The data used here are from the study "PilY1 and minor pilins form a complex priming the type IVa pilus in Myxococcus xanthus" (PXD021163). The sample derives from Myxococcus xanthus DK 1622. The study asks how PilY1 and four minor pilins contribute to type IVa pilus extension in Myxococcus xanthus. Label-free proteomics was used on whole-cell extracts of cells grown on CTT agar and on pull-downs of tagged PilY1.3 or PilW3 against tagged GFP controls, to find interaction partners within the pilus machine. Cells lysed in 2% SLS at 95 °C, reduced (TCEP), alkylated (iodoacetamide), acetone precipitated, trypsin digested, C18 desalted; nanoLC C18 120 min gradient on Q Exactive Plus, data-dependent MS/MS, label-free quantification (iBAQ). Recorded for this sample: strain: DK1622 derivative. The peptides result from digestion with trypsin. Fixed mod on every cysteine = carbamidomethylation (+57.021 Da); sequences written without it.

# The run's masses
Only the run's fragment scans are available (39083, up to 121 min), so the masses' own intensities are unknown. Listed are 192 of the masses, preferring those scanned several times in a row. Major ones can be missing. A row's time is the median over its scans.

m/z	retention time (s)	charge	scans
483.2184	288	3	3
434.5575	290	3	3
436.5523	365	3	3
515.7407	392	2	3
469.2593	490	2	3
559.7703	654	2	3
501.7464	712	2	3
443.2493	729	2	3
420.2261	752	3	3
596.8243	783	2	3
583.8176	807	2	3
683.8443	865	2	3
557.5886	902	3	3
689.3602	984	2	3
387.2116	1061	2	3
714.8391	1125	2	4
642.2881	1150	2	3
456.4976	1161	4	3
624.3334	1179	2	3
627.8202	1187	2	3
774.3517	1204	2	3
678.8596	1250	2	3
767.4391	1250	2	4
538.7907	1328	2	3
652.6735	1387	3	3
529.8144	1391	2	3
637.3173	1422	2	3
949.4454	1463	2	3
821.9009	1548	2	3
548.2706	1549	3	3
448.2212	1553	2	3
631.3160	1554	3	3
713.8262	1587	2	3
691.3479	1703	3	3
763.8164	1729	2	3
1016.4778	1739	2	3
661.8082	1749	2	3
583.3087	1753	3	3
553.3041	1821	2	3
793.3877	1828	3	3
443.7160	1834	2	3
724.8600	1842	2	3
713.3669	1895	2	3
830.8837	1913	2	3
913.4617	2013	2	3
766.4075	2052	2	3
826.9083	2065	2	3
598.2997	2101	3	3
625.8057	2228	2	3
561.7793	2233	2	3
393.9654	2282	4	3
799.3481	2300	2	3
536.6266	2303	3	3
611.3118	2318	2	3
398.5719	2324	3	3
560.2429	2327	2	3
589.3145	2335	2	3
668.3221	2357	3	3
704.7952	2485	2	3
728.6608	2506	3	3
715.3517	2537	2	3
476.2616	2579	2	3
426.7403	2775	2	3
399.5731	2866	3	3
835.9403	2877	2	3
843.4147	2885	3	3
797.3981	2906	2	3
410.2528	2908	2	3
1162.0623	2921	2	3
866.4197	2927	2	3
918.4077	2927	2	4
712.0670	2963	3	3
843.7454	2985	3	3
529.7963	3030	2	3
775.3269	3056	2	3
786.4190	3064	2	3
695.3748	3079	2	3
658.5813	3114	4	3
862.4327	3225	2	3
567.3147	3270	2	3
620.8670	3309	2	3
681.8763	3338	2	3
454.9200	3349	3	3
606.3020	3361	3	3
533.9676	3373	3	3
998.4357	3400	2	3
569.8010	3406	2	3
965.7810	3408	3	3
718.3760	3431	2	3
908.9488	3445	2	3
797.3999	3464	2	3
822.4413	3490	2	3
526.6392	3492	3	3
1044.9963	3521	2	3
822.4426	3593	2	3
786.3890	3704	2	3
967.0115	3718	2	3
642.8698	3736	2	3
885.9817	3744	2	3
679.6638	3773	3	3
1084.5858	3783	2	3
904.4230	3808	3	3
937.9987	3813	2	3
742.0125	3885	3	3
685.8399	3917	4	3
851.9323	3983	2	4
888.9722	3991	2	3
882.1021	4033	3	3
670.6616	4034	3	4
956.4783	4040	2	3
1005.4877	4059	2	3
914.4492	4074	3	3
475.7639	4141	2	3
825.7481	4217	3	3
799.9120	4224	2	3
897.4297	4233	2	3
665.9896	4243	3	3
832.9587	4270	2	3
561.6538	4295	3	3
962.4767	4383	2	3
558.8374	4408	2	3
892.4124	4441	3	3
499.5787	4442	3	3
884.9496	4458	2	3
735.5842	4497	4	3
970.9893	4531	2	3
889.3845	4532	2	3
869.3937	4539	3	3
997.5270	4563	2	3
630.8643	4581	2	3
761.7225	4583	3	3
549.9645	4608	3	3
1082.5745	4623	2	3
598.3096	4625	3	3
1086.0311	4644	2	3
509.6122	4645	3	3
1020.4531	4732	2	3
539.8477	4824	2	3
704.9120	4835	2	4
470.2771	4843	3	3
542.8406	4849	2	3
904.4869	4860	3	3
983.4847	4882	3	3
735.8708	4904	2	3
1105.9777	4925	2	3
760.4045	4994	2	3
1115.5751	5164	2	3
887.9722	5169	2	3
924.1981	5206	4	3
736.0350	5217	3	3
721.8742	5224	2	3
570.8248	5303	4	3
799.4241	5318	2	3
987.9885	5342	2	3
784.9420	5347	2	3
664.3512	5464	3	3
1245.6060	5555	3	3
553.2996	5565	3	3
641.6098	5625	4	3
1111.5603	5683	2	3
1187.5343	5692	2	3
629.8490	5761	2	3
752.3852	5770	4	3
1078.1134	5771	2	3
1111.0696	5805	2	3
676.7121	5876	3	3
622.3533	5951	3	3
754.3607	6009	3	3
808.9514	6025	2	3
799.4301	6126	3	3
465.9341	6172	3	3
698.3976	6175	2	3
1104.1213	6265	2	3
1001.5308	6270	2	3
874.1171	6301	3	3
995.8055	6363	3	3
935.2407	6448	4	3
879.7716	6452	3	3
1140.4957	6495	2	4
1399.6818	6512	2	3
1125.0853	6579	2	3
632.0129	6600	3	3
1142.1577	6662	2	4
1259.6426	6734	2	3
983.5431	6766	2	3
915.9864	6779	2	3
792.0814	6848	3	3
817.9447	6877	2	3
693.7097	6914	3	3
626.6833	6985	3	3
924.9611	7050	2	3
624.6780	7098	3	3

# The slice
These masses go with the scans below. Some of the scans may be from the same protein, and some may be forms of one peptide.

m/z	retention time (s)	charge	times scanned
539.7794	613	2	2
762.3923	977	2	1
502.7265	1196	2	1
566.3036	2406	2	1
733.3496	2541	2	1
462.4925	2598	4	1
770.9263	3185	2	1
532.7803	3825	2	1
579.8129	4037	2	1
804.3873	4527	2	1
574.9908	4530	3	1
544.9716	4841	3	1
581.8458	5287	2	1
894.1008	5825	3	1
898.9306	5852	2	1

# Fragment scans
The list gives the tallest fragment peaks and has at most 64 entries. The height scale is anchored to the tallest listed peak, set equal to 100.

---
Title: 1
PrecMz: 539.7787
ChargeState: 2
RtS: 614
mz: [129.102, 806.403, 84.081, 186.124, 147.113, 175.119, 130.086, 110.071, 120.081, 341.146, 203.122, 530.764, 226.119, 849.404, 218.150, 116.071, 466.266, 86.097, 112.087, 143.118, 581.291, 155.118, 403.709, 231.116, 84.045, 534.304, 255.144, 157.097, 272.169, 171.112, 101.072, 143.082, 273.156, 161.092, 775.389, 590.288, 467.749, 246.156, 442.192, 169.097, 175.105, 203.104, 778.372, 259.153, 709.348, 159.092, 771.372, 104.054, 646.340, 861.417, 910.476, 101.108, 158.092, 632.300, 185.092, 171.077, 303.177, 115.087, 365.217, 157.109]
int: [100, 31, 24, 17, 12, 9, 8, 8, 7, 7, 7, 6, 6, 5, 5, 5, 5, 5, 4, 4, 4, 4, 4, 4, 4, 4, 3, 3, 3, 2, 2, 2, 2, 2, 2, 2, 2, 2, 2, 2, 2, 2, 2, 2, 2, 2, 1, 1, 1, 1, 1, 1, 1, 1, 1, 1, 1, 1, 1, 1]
Fragment matches: {"y1": 147.113, "y2": 218.150, "y3": 365.217, "y4": 466.266, "y5": 581.291, "y6": 709.348, "y7": 806.403, "y7²⁺": 403.709, "y8²⁺": 467.749, "b3": 273.156, "b8": 861.417, "y1-H2O": 129.102, "y1-NH3": 130.086, "b3-H2O": 255.144, "int PQD": 341.146, "int PQDT": 442.192, "immonium Q-NH3": 84.045, "immonium K-NH3": 84.081, "immonium Q": 101.072, "immonium K": 101.108, "immonium F": 120.081}
Top candidate: SGKPQDTFAK (prob. 0.99)
Protein: Thioesterase family domain protein (MXAN_0072, Q1DG68)

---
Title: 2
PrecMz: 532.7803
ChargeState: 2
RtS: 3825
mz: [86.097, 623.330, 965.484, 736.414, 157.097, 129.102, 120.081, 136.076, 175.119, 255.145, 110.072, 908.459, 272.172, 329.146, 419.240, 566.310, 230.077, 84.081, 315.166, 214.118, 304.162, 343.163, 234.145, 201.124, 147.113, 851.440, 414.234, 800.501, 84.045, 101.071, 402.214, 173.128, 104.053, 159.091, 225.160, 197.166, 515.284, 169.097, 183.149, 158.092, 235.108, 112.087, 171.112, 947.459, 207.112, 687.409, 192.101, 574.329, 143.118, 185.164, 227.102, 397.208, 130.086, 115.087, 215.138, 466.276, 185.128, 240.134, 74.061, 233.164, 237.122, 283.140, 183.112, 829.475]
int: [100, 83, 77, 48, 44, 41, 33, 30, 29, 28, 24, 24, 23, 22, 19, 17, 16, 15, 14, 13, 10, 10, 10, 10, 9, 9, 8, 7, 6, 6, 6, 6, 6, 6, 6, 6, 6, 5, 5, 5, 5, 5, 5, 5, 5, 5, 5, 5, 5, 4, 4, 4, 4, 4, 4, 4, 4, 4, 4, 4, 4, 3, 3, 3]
Fragment matches: {"y1": 175.119, "y2": 272.172, "y3": 419.240, "y4": 566.310, "y5": 623.330, "y6": 736.414, "y7": 851.440, "y8": 908.459, "y9": 965.484, "b2": 157.097, "b3": 214.118, "b4": 329.146, "y1-NH3": 158.092, "y2-NH3": 255.145, "y3-NH3": 402.214, "a2": 129.102, "int LG-CO": 143.118, "int LG": 171.112, "int GGD": 230.077, "int GGDL": 343.163, "immonium L/I": 86.097, "immonium R-NH3": 112.087, "immonium F": 120.081}
Top candidate: VGGDLGFFPR (prob. 0.99)
Protein: peptidylprolyl isomerase (MXAN_0469, Q1DF34)

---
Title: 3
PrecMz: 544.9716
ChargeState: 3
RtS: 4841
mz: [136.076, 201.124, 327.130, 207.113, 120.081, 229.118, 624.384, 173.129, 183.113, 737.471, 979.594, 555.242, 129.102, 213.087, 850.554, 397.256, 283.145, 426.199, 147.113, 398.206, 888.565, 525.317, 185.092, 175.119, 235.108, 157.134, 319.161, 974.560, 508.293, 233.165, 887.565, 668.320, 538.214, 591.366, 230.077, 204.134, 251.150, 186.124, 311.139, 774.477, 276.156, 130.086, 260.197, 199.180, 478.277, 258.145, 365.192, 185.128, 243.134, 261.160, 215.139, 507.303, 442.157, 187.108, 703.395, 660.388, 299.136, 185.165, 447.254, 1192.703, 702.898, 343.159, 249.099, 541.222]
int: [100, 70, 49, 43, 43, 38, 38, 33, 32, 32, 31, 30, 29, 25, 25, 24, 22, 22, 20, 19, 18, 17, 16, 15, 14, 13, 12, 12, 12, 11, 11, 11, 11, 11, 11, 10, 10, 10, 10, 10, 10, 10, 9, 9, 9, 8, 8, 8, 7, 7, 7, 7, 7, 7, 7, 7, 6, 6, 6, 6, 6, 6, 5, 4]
Fragment matches: {"y1": 147.113, "y2": 260.197, "y3": 397.256, "y4": 525.317, "y5": 624.384, "y6": 737.471, "y7": 850.554, "y8": 979.594, "y10": 1192.703, "y12²⁺": 702.898, "b2": 229.118, "b5": 555.242, "y1-H2O": 129.102, "y1-NH3": 130.086, "y4-H2O": 507.303, "y4-NH3": 508.293, "b5-NH3": 538.214, "a2": 201.124, "int PDN": 327.130, "int NVE": 343.159, "int VQH": 365.192, "int PDNV": 426.199, "int DPDN": 442.157, "int LVQH": 478.277, "y12²⁺ 13C": 703.395}
Top candidate: IDPDNVEILVQHLK (prob. 0.99)
Protein: ATP-dependent helicase, DEAD/DEAH box family (MXAN_3833, Q1D5Q8)

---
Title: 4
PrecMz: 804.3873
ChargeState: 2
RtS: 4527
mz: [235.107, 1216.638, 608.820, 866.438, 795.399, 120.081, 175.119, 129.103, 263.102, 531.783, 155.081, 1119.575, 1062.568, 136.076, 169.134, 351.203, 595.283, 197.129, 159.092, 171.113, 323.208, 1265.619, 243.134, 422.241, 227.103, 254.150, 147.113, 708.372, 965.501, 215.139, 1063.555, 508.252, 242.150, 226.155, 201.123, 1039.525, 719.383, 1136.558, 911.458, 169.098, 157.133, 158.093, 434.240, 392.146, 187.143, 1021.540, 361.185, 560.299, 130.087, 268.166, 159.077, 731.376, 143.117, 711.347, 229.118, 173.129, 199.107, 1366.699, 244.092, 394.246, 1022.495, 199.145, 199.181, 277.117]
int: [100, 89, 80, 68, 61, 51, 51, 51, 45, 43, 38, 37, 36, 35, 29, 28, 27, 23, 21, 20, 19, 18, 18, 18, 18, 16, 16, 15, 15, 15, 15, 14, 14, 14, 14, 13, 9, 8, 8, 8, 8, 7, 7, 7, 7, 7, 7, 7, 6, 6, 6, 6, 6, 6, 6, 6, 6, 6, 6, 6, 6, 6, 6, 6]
Fragment matches: {"y1": 175.119, "y3": 361.185, "y4": 508.252, "y5": 595.283, "y6": 708.372, "y7": 795.399, "y8": 866.438, "y9": 965.501, "y10": 1062.568, "y10²⁺": 531.783, "y11": 1119.575, "y11²⁺": 560.299, "y12": 1216.638, "y12²⁺": 608.820, "b2": 263.102, "b3": 392.146, "y1-NH3": 158.093, "a2": 235.107, "int VA-CO": 143.117, "int PG": 155.081, "int AS": 159.077, "int PV-CO": 169.134, "int VA": 171.113, "int SL-CO": 173.129, "int PV": 197.129, "int EP-CO": 199.107, "int SL": 201.123, "int EP": 227.103, "int GPV": 254.150, "int PVA": 268.166, "int FE": 277.117, "int PGPV": 351.203, "int PGPVA": 422.241, "immonium F": 120.081}
Top candidate: DFEPGPVASLSFGER (prob. 0.99)
Protein: Fe2OG dioxygenase domain-containing protein (MXAN_2308, Q1D9Z5)

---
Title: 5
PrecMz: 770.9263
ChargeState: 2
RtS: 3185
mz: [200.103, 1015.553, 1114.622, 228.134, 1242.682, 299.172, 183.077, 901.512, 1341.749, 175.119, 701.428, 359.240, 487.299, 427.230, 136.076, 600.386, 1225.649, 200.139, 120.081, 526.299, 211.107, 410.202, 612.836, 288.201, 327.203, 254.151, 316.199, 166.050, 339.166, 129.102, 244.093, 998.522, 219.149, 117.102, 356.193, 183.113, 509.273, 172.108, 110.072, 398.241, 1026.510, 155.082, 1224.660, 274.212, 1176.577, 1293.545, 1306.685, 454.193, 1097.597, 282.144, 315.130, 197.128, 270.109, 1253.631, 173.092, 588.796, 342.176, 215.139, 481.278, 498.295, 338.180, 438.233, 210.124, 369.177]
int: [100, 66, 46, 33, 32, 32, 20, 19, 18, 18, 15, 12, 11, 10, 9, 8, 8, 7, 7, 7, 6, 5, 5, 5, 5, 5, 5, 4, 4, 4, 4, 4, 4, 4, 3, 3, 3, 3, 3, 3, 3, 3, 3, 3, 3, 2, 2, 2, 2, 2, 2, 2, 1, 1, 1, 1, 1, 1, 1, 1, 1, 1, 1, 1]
Fragment matches: {"y1": 175.119, "y2": 288.201, "y3": 359.240, "y4": 487.299, "y5": 600.386, "y6": 701.428, "y8": 901.512, "y9": 1015.553, "y10": 1114.622, "y11": 1242.682, "y12": 1341.749, "b2": 200.103, "b3": 299.172, "b4": 427.230, "b5": 526.299, "y9-NH3": 998.522, "y10-NH3": 1097.597, "y11-H2O": 1224.660, "y11-NH3": 1225.649, "y11-H2O²⁺": 612.836, "b2-NH3": 183.077, "b3-NH3": 282.144, "b4-NH3": 410.202, "b5-NH3": 509.273, "a2": 172.108, "int AT-H2O": 155.082, "int AT": 173.092, "int TL-H2O": 197.128, "int QV-CO": 200.139, "int TL": 215.139, "int QV": 228.134, "int NE": 244.093, "int NEA": 315.130, "int VQV": 327.203, "int QVN": 342.176, "int QVQ": 356.193}
Top candidate: AQVQVNEATLQAIR (prob. 0.99)
Protein: peptidylprolyl isomerase (MXAN_0469, Q1DF34)

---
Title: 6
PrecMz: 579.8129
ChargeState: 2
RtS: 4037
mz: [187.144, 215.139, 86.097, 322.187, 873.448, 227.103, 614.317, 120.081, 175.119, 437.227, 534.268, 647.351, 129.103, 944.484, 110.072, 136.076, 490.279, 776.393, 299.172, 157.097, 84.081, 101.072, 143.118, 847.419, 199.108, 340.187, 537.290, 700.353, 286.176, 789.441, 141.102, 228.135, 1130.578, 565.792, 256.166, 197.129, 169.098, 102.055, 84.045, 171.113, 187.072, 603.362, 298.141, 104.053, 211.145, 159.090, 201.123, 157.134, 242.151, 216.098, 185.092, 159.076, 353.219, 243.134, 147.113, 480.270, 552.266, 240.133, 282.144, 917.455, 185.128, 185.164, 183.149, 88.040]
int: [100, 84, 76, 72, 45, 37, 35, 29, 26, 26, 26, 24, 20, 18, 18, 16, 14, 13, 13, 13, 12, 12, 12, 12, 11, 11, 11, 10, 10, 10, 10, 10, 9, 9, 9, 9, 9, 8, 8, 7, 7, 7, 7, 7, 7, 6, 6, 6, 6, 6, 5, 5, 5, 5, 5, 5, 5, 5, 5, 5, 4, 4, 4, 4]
Fragment matches: {"y1": 175.119, "y2": 322.187, "y4": 534.268, "y5": 647.351, "y6": 776.393, "y7": 873.448, "y7²⁺": 437.227, "y8": 944.484, "b2": 215.139, "b3": 286.176, "b2-H2O": 197.129, "a2": 187.144, "int AP-CO": 141.102, "int LA-CO": 157.134, "int AP": 169.098, "int LP-CO": 183.149, "int LA": 185.128, "int PE-CO": 199.108, "int LP": 211.145, "int PE": 227.103, "int EL": 243.134, "int APE": 298.141, "int PEL": 340.187, "int PELPD": 552.266, "immonium E-H2O": 84.045, "immonium L/I": 86.097, "immonium D": 88.040, "immonium E": 102.055, "immonium F": 120.081}
Top candidate: TLAPELPDFR (prob. 0.99)
Protein: Fe2OG dioxygenase domain-containing protein (MXAN_2308, Q1D9Z5)

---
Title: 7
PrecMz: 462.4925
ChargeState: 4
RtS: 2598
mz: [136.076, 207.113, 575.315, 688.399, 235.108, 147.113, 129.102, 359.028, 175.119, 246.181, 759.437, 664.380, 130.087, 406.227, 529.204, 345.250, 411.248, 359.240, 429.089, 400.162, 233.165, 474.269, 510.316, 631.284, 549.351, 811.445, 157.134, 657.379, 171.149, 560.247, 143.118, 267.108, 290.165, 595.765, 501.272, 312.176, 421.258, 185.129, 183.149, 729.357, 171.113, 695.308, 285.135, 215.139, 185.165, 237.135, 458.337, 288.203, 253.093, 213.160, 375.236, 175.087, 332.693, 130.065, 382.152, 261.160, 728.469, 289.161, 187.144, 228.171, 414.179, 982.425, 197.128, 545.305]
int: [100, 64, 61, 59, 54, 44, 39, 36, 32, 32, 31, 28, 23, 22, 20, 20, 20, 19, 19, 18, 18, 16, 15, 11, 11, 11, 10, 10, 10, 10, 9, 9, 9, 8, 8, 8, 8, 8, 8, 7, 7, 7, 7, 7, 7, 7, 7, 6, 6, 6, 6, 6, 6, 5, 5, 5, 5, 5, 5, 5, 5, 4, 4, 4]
Fragment matches: {"y1": 147.113, "y2": 246.181, "y3": 345.250, "y4": 458.337, "y7": 728.469, "b3": 400.162, "b4": 529.204, "b8": 982.425, "b9²⁺": 560.247, "b10²⁺": 595.765, "b11²⁺": 631.284, "b12²⁺": 695.308, "y1-H2O": 129.102, "y1-NH3": 130.087, "y2-H2O": 228.171, "b3-H2O": 382.152, "a2": 235.108, "int FHE": 414.179}
Top candidate: DFHEPEQVHAAQIVVK (prob. 0.99)
Protein: peptidylprolyl isomerase (MXAN_0469, Q1DF34)

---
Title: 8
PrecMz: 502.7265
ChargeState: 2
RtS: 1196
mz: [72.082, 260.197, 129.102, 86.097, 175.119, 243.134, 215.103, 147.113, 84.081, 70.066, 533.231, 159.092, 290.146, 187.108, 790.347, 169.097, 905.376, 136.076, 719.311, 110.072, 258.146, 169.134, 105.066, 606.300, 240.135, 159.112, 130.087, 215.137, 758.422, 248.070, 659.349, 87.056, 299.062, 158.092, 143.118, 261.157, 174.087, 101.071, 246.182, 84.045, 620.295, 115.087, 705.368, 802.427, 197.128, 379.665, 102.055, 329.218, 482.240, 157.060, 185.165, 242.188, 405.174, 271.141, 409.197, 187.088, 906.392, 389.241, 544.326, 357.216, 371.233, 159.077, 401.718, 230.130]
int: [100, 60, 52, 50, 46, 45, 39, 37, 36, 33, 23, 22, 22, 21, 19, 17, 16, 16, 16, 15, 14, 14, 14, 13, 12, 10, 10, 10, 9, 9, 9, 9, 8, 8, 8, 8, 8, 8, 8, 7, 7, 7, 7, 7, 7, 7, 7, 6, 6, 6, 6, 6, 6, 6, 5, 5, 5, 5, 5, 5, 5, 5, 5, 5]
Fragment matches: {"y1": 175.119, "y2": 290.146, "y3": 405.174, "y4": 533.231, "y5": 719.311, "y6": 790.347, "y7": 905.376, "b2": 215.103, "y1-NH3": 158.092, "a2": 187.108, "a3": 258.146, "immonium V": 72.082, "immonium Q-NH3": 84.045, "immonium Q": 101.071, "immonium W": 159.092}
Top candidate: VDAWQDDR (prob. 0.99)
Protein: Thioesterase family domain protein (MXAN_0072, Q1DG68)

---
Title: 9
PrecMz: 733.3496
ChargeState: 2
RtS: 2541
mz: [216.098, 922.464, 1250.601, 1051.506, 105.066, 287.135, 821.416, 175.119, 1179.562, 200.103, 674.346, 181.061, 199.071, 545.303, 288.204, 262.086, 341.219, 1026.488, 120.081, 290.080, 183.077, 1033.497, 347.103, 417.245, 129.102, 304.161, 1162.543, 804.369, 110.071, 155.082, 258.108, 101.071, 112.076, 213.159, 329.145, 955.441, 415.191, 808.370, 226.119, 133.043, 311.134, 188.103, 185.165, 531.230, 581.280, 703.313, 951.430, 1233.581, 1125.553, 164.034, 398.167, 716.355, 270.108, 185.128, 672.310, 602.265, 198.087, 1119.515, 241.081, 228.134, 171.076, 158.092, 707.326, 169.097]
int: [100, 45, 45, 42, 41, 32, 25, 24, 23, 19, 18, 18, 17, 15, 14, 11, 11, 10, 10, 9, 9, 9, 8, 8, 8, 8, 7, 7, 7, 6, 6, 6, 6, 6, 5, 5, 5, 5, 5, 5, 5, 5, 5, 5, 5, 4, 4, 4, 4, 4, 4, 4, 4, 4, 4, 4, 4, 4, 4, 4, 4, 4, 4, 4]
Fragment matches: {"y1": 175.119, "y2": 288.204, "y3": 417.245, "y4": 545.303, "y5": 674.346, "y6": 821.416, "y7": 922.464, "y8": 1051.506, "y9": 1179.562, "y10": 1250.601, "b2": 216.098, "b3": 287.135, "b4": 415.191, "y1-NH3": 158.092, "y8-H2O": 1033.497, "y9-NH3": 1162.543, "y9-H2O²⁺": 581.280, "y10-NH3": 1233.581, "b2-H2O": 198.087, "b2-NH3": 199.071, "b3-NH3": 270.108, "b4-NH3": 398.167, "a2": 188.103, "int QA": 200.103, "int QE": 258.108, "int AQE-H2O": 311.134, "int AQE": 329.145, "immonium Q": 101.071, "immonium F": 120.081}
Top candidate: SQAQETFEQELR (prob. 0.99)
Protein: peptidylprolyl isomerase (MXAN_0469, Q1DF34)

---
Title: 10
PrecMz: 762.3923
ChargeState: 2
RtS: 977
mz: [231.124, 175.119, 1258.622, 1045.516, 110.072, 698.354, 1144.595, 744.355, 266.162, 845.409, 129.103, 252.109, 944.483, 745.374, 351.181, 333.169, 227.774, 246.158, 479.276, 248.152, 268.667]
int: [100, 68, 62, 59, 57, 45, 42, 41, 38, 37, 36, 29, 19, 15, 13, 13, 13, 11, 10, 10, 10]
Fragment matches: {"y1": 175.119, "y6": 744.355, "y7": 845.409, "y8": 944.483, "y9": 1045.516, "y10": 1144.595, "y11": 1258.622, "y12²⁺": 698.354, "b2": 266.162, "b4": 479.276, "b2-H2O": 248.152, "int HN": 252.109, "int HNV": 351.181, "immonium H": 110.072}
Top candidate: KHNVTVTPEEVDR (prob. 0.99)
Protein: peptidylprolyl isomerase (MXAN_0469, Q1DF34)

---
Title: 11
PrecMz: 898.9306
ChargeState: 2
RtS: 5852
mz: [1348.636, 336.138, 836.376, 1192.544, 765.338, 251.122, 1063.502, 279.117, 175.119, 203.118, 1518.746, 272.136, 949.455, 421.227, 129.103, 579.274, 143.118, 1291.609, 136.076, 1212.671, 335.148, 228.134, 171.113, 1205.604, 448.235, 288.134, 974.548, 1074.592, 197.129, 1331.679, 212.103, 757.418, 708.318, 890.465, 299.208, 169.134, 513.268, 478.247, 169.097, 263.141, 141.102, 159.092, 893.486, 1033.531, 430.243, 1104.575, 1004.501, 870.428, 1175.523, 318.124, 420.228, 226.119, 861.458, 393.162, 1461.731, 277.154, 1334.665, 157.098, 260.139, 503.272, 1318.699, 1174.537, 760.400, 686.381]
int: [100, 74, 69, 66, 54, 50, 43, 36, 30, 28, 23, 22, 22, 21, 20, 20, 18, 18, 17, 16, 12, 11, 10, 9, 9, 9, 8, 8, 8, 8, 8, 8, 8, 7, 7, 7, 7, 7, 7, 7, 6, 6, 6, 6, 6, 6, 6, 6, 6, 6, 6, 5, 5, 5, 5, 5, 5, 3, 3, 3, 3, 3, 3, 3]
Fragment matches: {"y1": 175.119, "y2": 335.148, "y3": 448.235, "y4": 579.274, "y5": 708.318, "y6": 765.338, "y7": 836.376, "y8": 949.455, "y9": 1063.502, "y10": 1192.544, "y11": 1291.609, "y12": 1348.636, "y13": 1461.731, "y14": 1518.746, "b2": 279.117, "b3": 336.138, "y10-H2O": 1174.537, "y10-NH3": 1175.523, "b3-H2O": 318.124, "a2": 251.122, "int GV-CO": 129.103, "int GI-CO": 143.118, "int GV": 157.098, "int GI": 171.113, "int NL": 228.134}
Top candidate: FMGIGVENLAGEMLCR (prob. 0.99)
Protein: Thioesterase family domain protein (MXAN_0072, Q1DG68)
Probably co-isolated: YLMALTAFEAPELTAR (2+), giving b2 277.154, y6 686.381, y7 757.418, y9 1033.531, y10 1104.575, y12 1318.699

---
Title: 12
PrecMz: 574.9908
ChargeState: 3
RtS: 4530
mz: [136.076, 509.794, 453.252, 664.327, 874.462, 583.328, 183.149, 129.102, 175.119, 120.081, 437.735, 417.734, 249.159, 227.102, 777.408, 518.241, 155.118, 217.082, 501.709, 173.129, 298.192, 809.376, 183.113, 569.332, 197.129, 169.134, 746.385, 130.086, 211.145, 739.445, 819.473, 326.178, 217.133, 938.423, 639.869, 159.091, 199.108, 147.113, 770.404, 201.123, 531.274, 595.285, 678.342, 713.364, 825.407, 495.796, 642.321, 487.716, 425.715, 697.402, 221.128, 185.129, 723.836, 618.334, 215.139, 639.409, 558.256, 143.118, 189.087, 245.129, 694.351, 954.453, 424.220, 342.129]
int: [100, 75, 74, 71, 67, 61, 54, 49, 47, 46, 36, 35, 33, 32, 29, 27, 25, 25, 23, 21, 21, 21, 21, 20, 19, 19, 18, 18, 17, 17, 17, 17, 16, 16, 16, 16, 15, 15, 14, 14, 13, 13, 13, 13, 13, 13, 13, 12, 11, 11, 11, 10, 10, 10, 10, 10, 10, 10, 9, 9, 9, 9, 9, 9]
Fragment matches: {"b7": 697.402, "b8²⁺": 417.734, "b9²⁺": 453.252, "b10²⁺": 509.794, "b11²⁺": 583.328, "b12²⁺": 639.869, "y2-H2O": 227.102, "immonium F": 120.081}
Top candidate: TRPIASAHALFLLSEP (prob. 0.90)
Protein: Thioesterase family domain protein (MXAN_0072, Q1DG68)

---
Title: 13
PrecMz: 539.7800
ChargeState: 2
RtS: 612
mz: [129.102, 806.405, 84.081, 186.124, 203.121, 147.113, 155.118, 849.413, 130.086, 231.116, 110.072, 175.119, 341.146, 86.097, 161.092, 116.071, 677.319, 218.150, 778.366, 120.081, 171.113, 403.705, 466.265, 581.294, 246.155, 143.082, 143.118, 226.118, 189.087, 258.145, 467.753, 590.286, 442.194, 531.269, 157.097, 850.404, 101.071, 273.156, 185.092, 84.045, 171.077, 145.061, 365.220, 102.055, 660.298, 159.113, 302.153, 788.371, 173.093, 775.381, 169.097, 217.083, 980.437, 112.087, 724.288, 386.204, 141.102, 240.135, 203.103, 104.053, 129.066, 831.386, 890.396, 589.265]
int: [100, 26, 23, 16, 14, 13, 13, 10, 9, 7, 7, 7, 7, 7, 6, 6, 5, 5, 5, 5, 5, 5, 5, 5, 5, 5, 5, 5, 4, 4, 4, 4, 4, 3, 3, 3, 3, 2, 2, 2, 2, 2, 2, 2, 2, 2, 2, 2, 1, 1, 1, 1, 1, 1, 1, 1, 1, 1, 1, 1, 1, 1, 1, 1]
The same precursor as scan 1 and at about the same time. Recurring here: scan 1's y1, y2, y3, y4, y5, y7, y7²⁺ and y8²⁺.
Fragment matches: {"y1": 147.113, "y2": 218.150, "y3": 365.220, "y4": 466.265, "y5": 581.294, "y7": 806.405, "y7²⁺": 403.705, "y8²⁺": 467.753, "b2": 145.061, "b3": 273.156, "y1-H2O": 129.102, "y1-NH3": 130.086, "parent-NH3²⁺": 531.269, "int PQD": 341.146, "int PQDT": 442.194, "int PQDTF": 589.265, "int PQDTFA": 660.298, "immonium Q-NH3": 84.045, "immonium K-NH3": 84.081, "immonium Q": 101.071, "immonium F": 120.081}
Top candidate: SGKPQDTFAK (prob. 0.99)
Protein: Thioesterase family domain protein (MXAN_0072, Q1DG68)
Probably co-isolated: VMATSGASEAR (2+), giving y1 175.119, b2 231.116, y2 246.155, b3 302.153, y6 590.286, y7 677.319, y8 778.366

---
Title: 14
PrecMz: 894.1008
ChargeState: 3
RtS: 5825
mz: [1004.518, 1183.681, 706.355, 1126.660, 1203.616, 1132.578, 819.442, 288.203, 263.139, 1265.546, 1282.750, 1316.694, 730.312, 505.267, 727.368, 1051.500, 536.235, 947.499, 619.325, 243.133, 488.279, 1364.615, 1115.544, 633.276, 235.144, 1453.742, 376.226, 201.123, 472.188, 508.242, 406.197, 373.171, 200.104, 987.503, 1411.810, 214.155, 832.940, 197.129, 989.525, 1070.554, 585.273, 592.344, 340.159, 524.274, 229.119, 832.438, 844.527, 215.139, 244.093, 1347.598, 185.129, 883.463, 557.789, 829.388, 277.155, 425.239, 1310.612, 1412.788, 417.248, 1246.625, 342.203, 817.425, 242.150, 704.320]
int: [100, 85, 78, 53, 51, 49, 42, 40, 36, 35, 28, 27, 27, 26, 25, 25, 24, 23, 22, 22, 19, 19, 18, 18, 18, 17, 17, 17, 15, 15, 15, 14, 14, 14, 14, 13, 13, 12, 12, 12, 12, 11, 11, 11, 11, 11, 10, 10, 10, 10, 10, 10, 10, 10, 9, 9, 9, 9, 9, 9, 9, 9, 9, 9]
Fragment matches: {"y2": 288.203, "y3": 417.248, "y4": 488.279, "y5": 619.325, "y6": 706.355, "y7": 819.442, "y8": 947.499, "y9": 1004.518, "y10": 1132.578, "y11": 1203.616, "y12": 1316.694, "b2": 201.123, "b4": 373.171, "b5": 536.235, "b7": 704.320, "b12": 1265.546, "b13": 1364.615, "y9-NH3": 987.503, "y10-NH3": 1115.544, "y10-H2O²⁺": 557.789, "b13-NH3": 1347.598, "a5": 508.242, "int LA": 185.129, "int AQ": 200.104, "int QL-CO": 214.155, "int EL-CO": 215.139, "int EV": 229.119, "int QL": 242.150, "int EL": 243.133, "int NE": 244.093, "int PAGN": 340.159, "int EVL": 342.203}
Top candidate: LSGDYPAGNFNEVLAQGQLSMAELR (prob. 0.90)
Protein: peptidylprolyl isomerase (MXAN_0469, Q1DF34)
Probably co-isolated: VYLEVGPGQTLTQLLR (2+), giving b2 263.139, b3 376.226, b4 505.267, y7 844.527, y10 1126.660, y11 1183.681, y12 1282.750

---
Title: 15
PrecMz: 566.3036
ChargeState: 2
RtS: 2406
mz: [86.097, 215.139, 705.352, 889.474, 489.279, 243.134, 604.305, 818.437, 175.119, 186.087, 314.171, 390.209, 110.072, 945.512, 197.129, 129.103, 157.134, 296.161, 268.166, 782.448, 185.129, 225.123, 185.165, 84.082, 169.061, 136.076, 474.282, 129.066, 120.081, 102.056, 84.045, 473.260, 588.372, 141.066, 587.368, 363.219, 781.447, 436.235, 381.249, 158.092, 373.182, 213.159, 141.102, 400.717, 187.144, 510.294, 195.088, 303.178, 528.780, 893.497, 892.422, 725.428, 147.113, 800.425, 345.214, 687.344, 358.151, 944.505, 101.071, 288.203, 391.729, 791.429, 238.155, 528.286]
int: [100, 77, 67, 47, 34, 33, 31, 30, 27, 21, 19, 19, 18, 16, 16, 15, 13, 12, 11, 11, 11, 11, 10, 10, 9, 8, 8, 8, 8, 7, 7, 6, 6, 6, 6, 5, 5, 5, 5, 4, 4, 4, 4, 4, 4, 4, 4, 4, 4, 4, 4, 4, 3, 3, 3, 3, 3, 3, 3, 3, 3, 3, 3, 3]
Fragment matches: {"y1": 175.119, "y2": 303.178, "y3": 390.209, "y4": 489.279, "y5": 604.305, "y6": 705.352, "y7": 818.437, "y8": 889.474, "b2": 243.134, "b3": 314.171, "y1-NH3": 158.092, "y3-NH3": 373.182, "y6-H2O": 687.344, "y7-H2O": 800.425, "y7-H2O²⁺": 400.717, "y8-H2O²⁺": 436.235, "b2-H2O": 225.123, "b3-H2O": 296.161, "b5-H2O": 510.294, "a1": 102.056, "a2": 215.139, "int LA-CO": 157.134, "int LA": 185.129, "immonium E-H2O": 84.045, "immonium L/I": 86.097, "immonium Q": 101.071}
Top candidate: ELALTDVSQR (prob. 0.99)
Protein: peptidylprolyl isomerase (MXAN_0469, Q1DF34)

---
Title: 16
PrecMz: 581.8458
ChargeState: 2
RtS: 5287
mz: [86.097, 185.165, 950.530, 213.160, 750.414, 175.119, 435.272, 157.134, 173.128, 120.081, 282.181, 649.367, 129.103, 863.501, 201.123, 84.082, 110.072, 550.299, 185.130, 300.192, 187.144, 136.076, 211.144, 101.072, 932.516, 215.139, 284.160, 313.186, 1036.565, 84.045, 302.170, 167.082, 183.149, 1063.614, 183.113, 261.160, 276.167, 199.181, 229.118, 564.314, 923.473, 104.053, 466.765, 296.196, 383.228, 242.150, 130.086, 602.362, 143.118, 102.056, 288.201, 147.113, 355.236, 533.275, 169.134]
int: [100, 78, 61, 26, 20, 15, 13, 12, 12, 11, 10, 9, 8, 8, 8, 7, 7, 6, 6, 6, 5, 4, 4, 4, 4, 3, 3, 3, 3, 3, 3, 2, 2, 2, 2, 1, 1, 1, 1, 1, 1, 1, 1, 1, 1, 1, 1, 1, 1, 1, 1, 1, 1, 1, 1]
Fragment matches: {"y1": 175.119, "y2": 288.201, "y3": 435.272, "y4": 550.299, "y5": 649.367, "y6": 750.414, "y7": 863.501, "y8": 950.530, "y9": 1063.614, "b2": 213.160, "b3": 300.192, "y4-NH3": 533.275, "y8-H2O": 932.516, "y8-H2O²⁺": 466.765, "b3-H2O": 282.181, "a2": 185.165, "int IS-CO": 173.128, "int IS-H2O": 183.113, "int LT-CO": 187.144, "int IS": 201.123, "int LT": 215.139, "int FL": 261.160, "int SLT-H2O": 284.160, "int SLT": 302.170, "immonium L/I": 86.097, "immonium F": 120.081}
Top candidate: VISLTVDFLR (prob. 0.99)
Protein: Thioesterase family domain protein (MXAN_0072, Q1DG68)

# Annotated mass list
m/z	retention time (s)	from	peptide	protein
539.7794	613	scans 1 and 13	SGKPQDTFAK	Thioesterase family domain protein (Q1DG68)
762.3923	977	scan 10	KHNVTVTPEEVDR	peptidylprolyl isomerase (Q1DF34)
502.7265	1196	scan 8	VDAWQDDR	Thioesterase family domain protein (Q1DG68)
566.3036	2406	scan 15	ELALTDVSQR	peptidylprolyl isomerase (Q1DF34)
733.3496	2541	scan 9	SQAQETFEQELR	peptidylprolyl isomerase (Q1DF34)
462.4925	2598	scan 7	DFHEPEQVHAAQIVVK	peptidylprolyl isomerase (Q1DF34)
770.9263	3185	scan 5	AQVQVNEATLQAIR	peptidylprolyl isomerase (Q1DF34)
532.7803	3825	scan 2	VGGDLGFFPR	peptidylprolyl isomerase (Q1DF34)
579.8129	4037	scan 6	TLAPELPDFR	Fe2OG dioxygenase domain-containing protein (Q1D9Z5)
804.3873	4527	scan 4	DFEPGPVASLSFGER	Fe2OG dioxygenase domain-containing protein (Q1D9Z5)
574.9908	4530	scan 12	TRPIASAHALFLLSEP	Thioesterase family domain protein (Q1DG68)
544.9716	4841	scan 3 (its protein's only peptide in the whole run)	IDPDNVEILVQHLK	ATP-dependent helicase, DEAD/DEAH box family (Q1D5Q8) (rests on one peptide)
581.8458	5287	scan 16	VISLTVDFLR	Thioesterase family domain protein (Q1DG68)
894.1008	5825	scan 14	LSGDYPAGNFNEVLAQGQLSMAELR	peptidylprolyl isomerase (Q1DF34)
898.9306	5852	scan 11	FMGIGVENLAGEMLCR	Thioesterase family domain protein (Q1DG68)

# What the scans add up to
- Scans 1, 8, 11, 12, 13 and 16: 5 peptides of Thioesterase family domain protein (MXAN_0072, Q1DG68). These scans cover residues 37-52, 97-116 and 131-154 of its 154 residues.
- Scans 2, 5, 7, 9, 10, 14 and 15: 7 peptides of peptidylprolyl isomerase (MXAN_0469, Q1DF34). These scans cover residues 76-85, 113-125, 130-154, 192-207, 240-249, 311-322 and 325-338 of its 349 residues.
- Scans 4 and 6: 2 peptides of Fe2OG dioxygenase domain-containing protein (MXAN_2308, Q1D9Z5). These scans cover residues 176-190 and 244-253 of its 310 residues.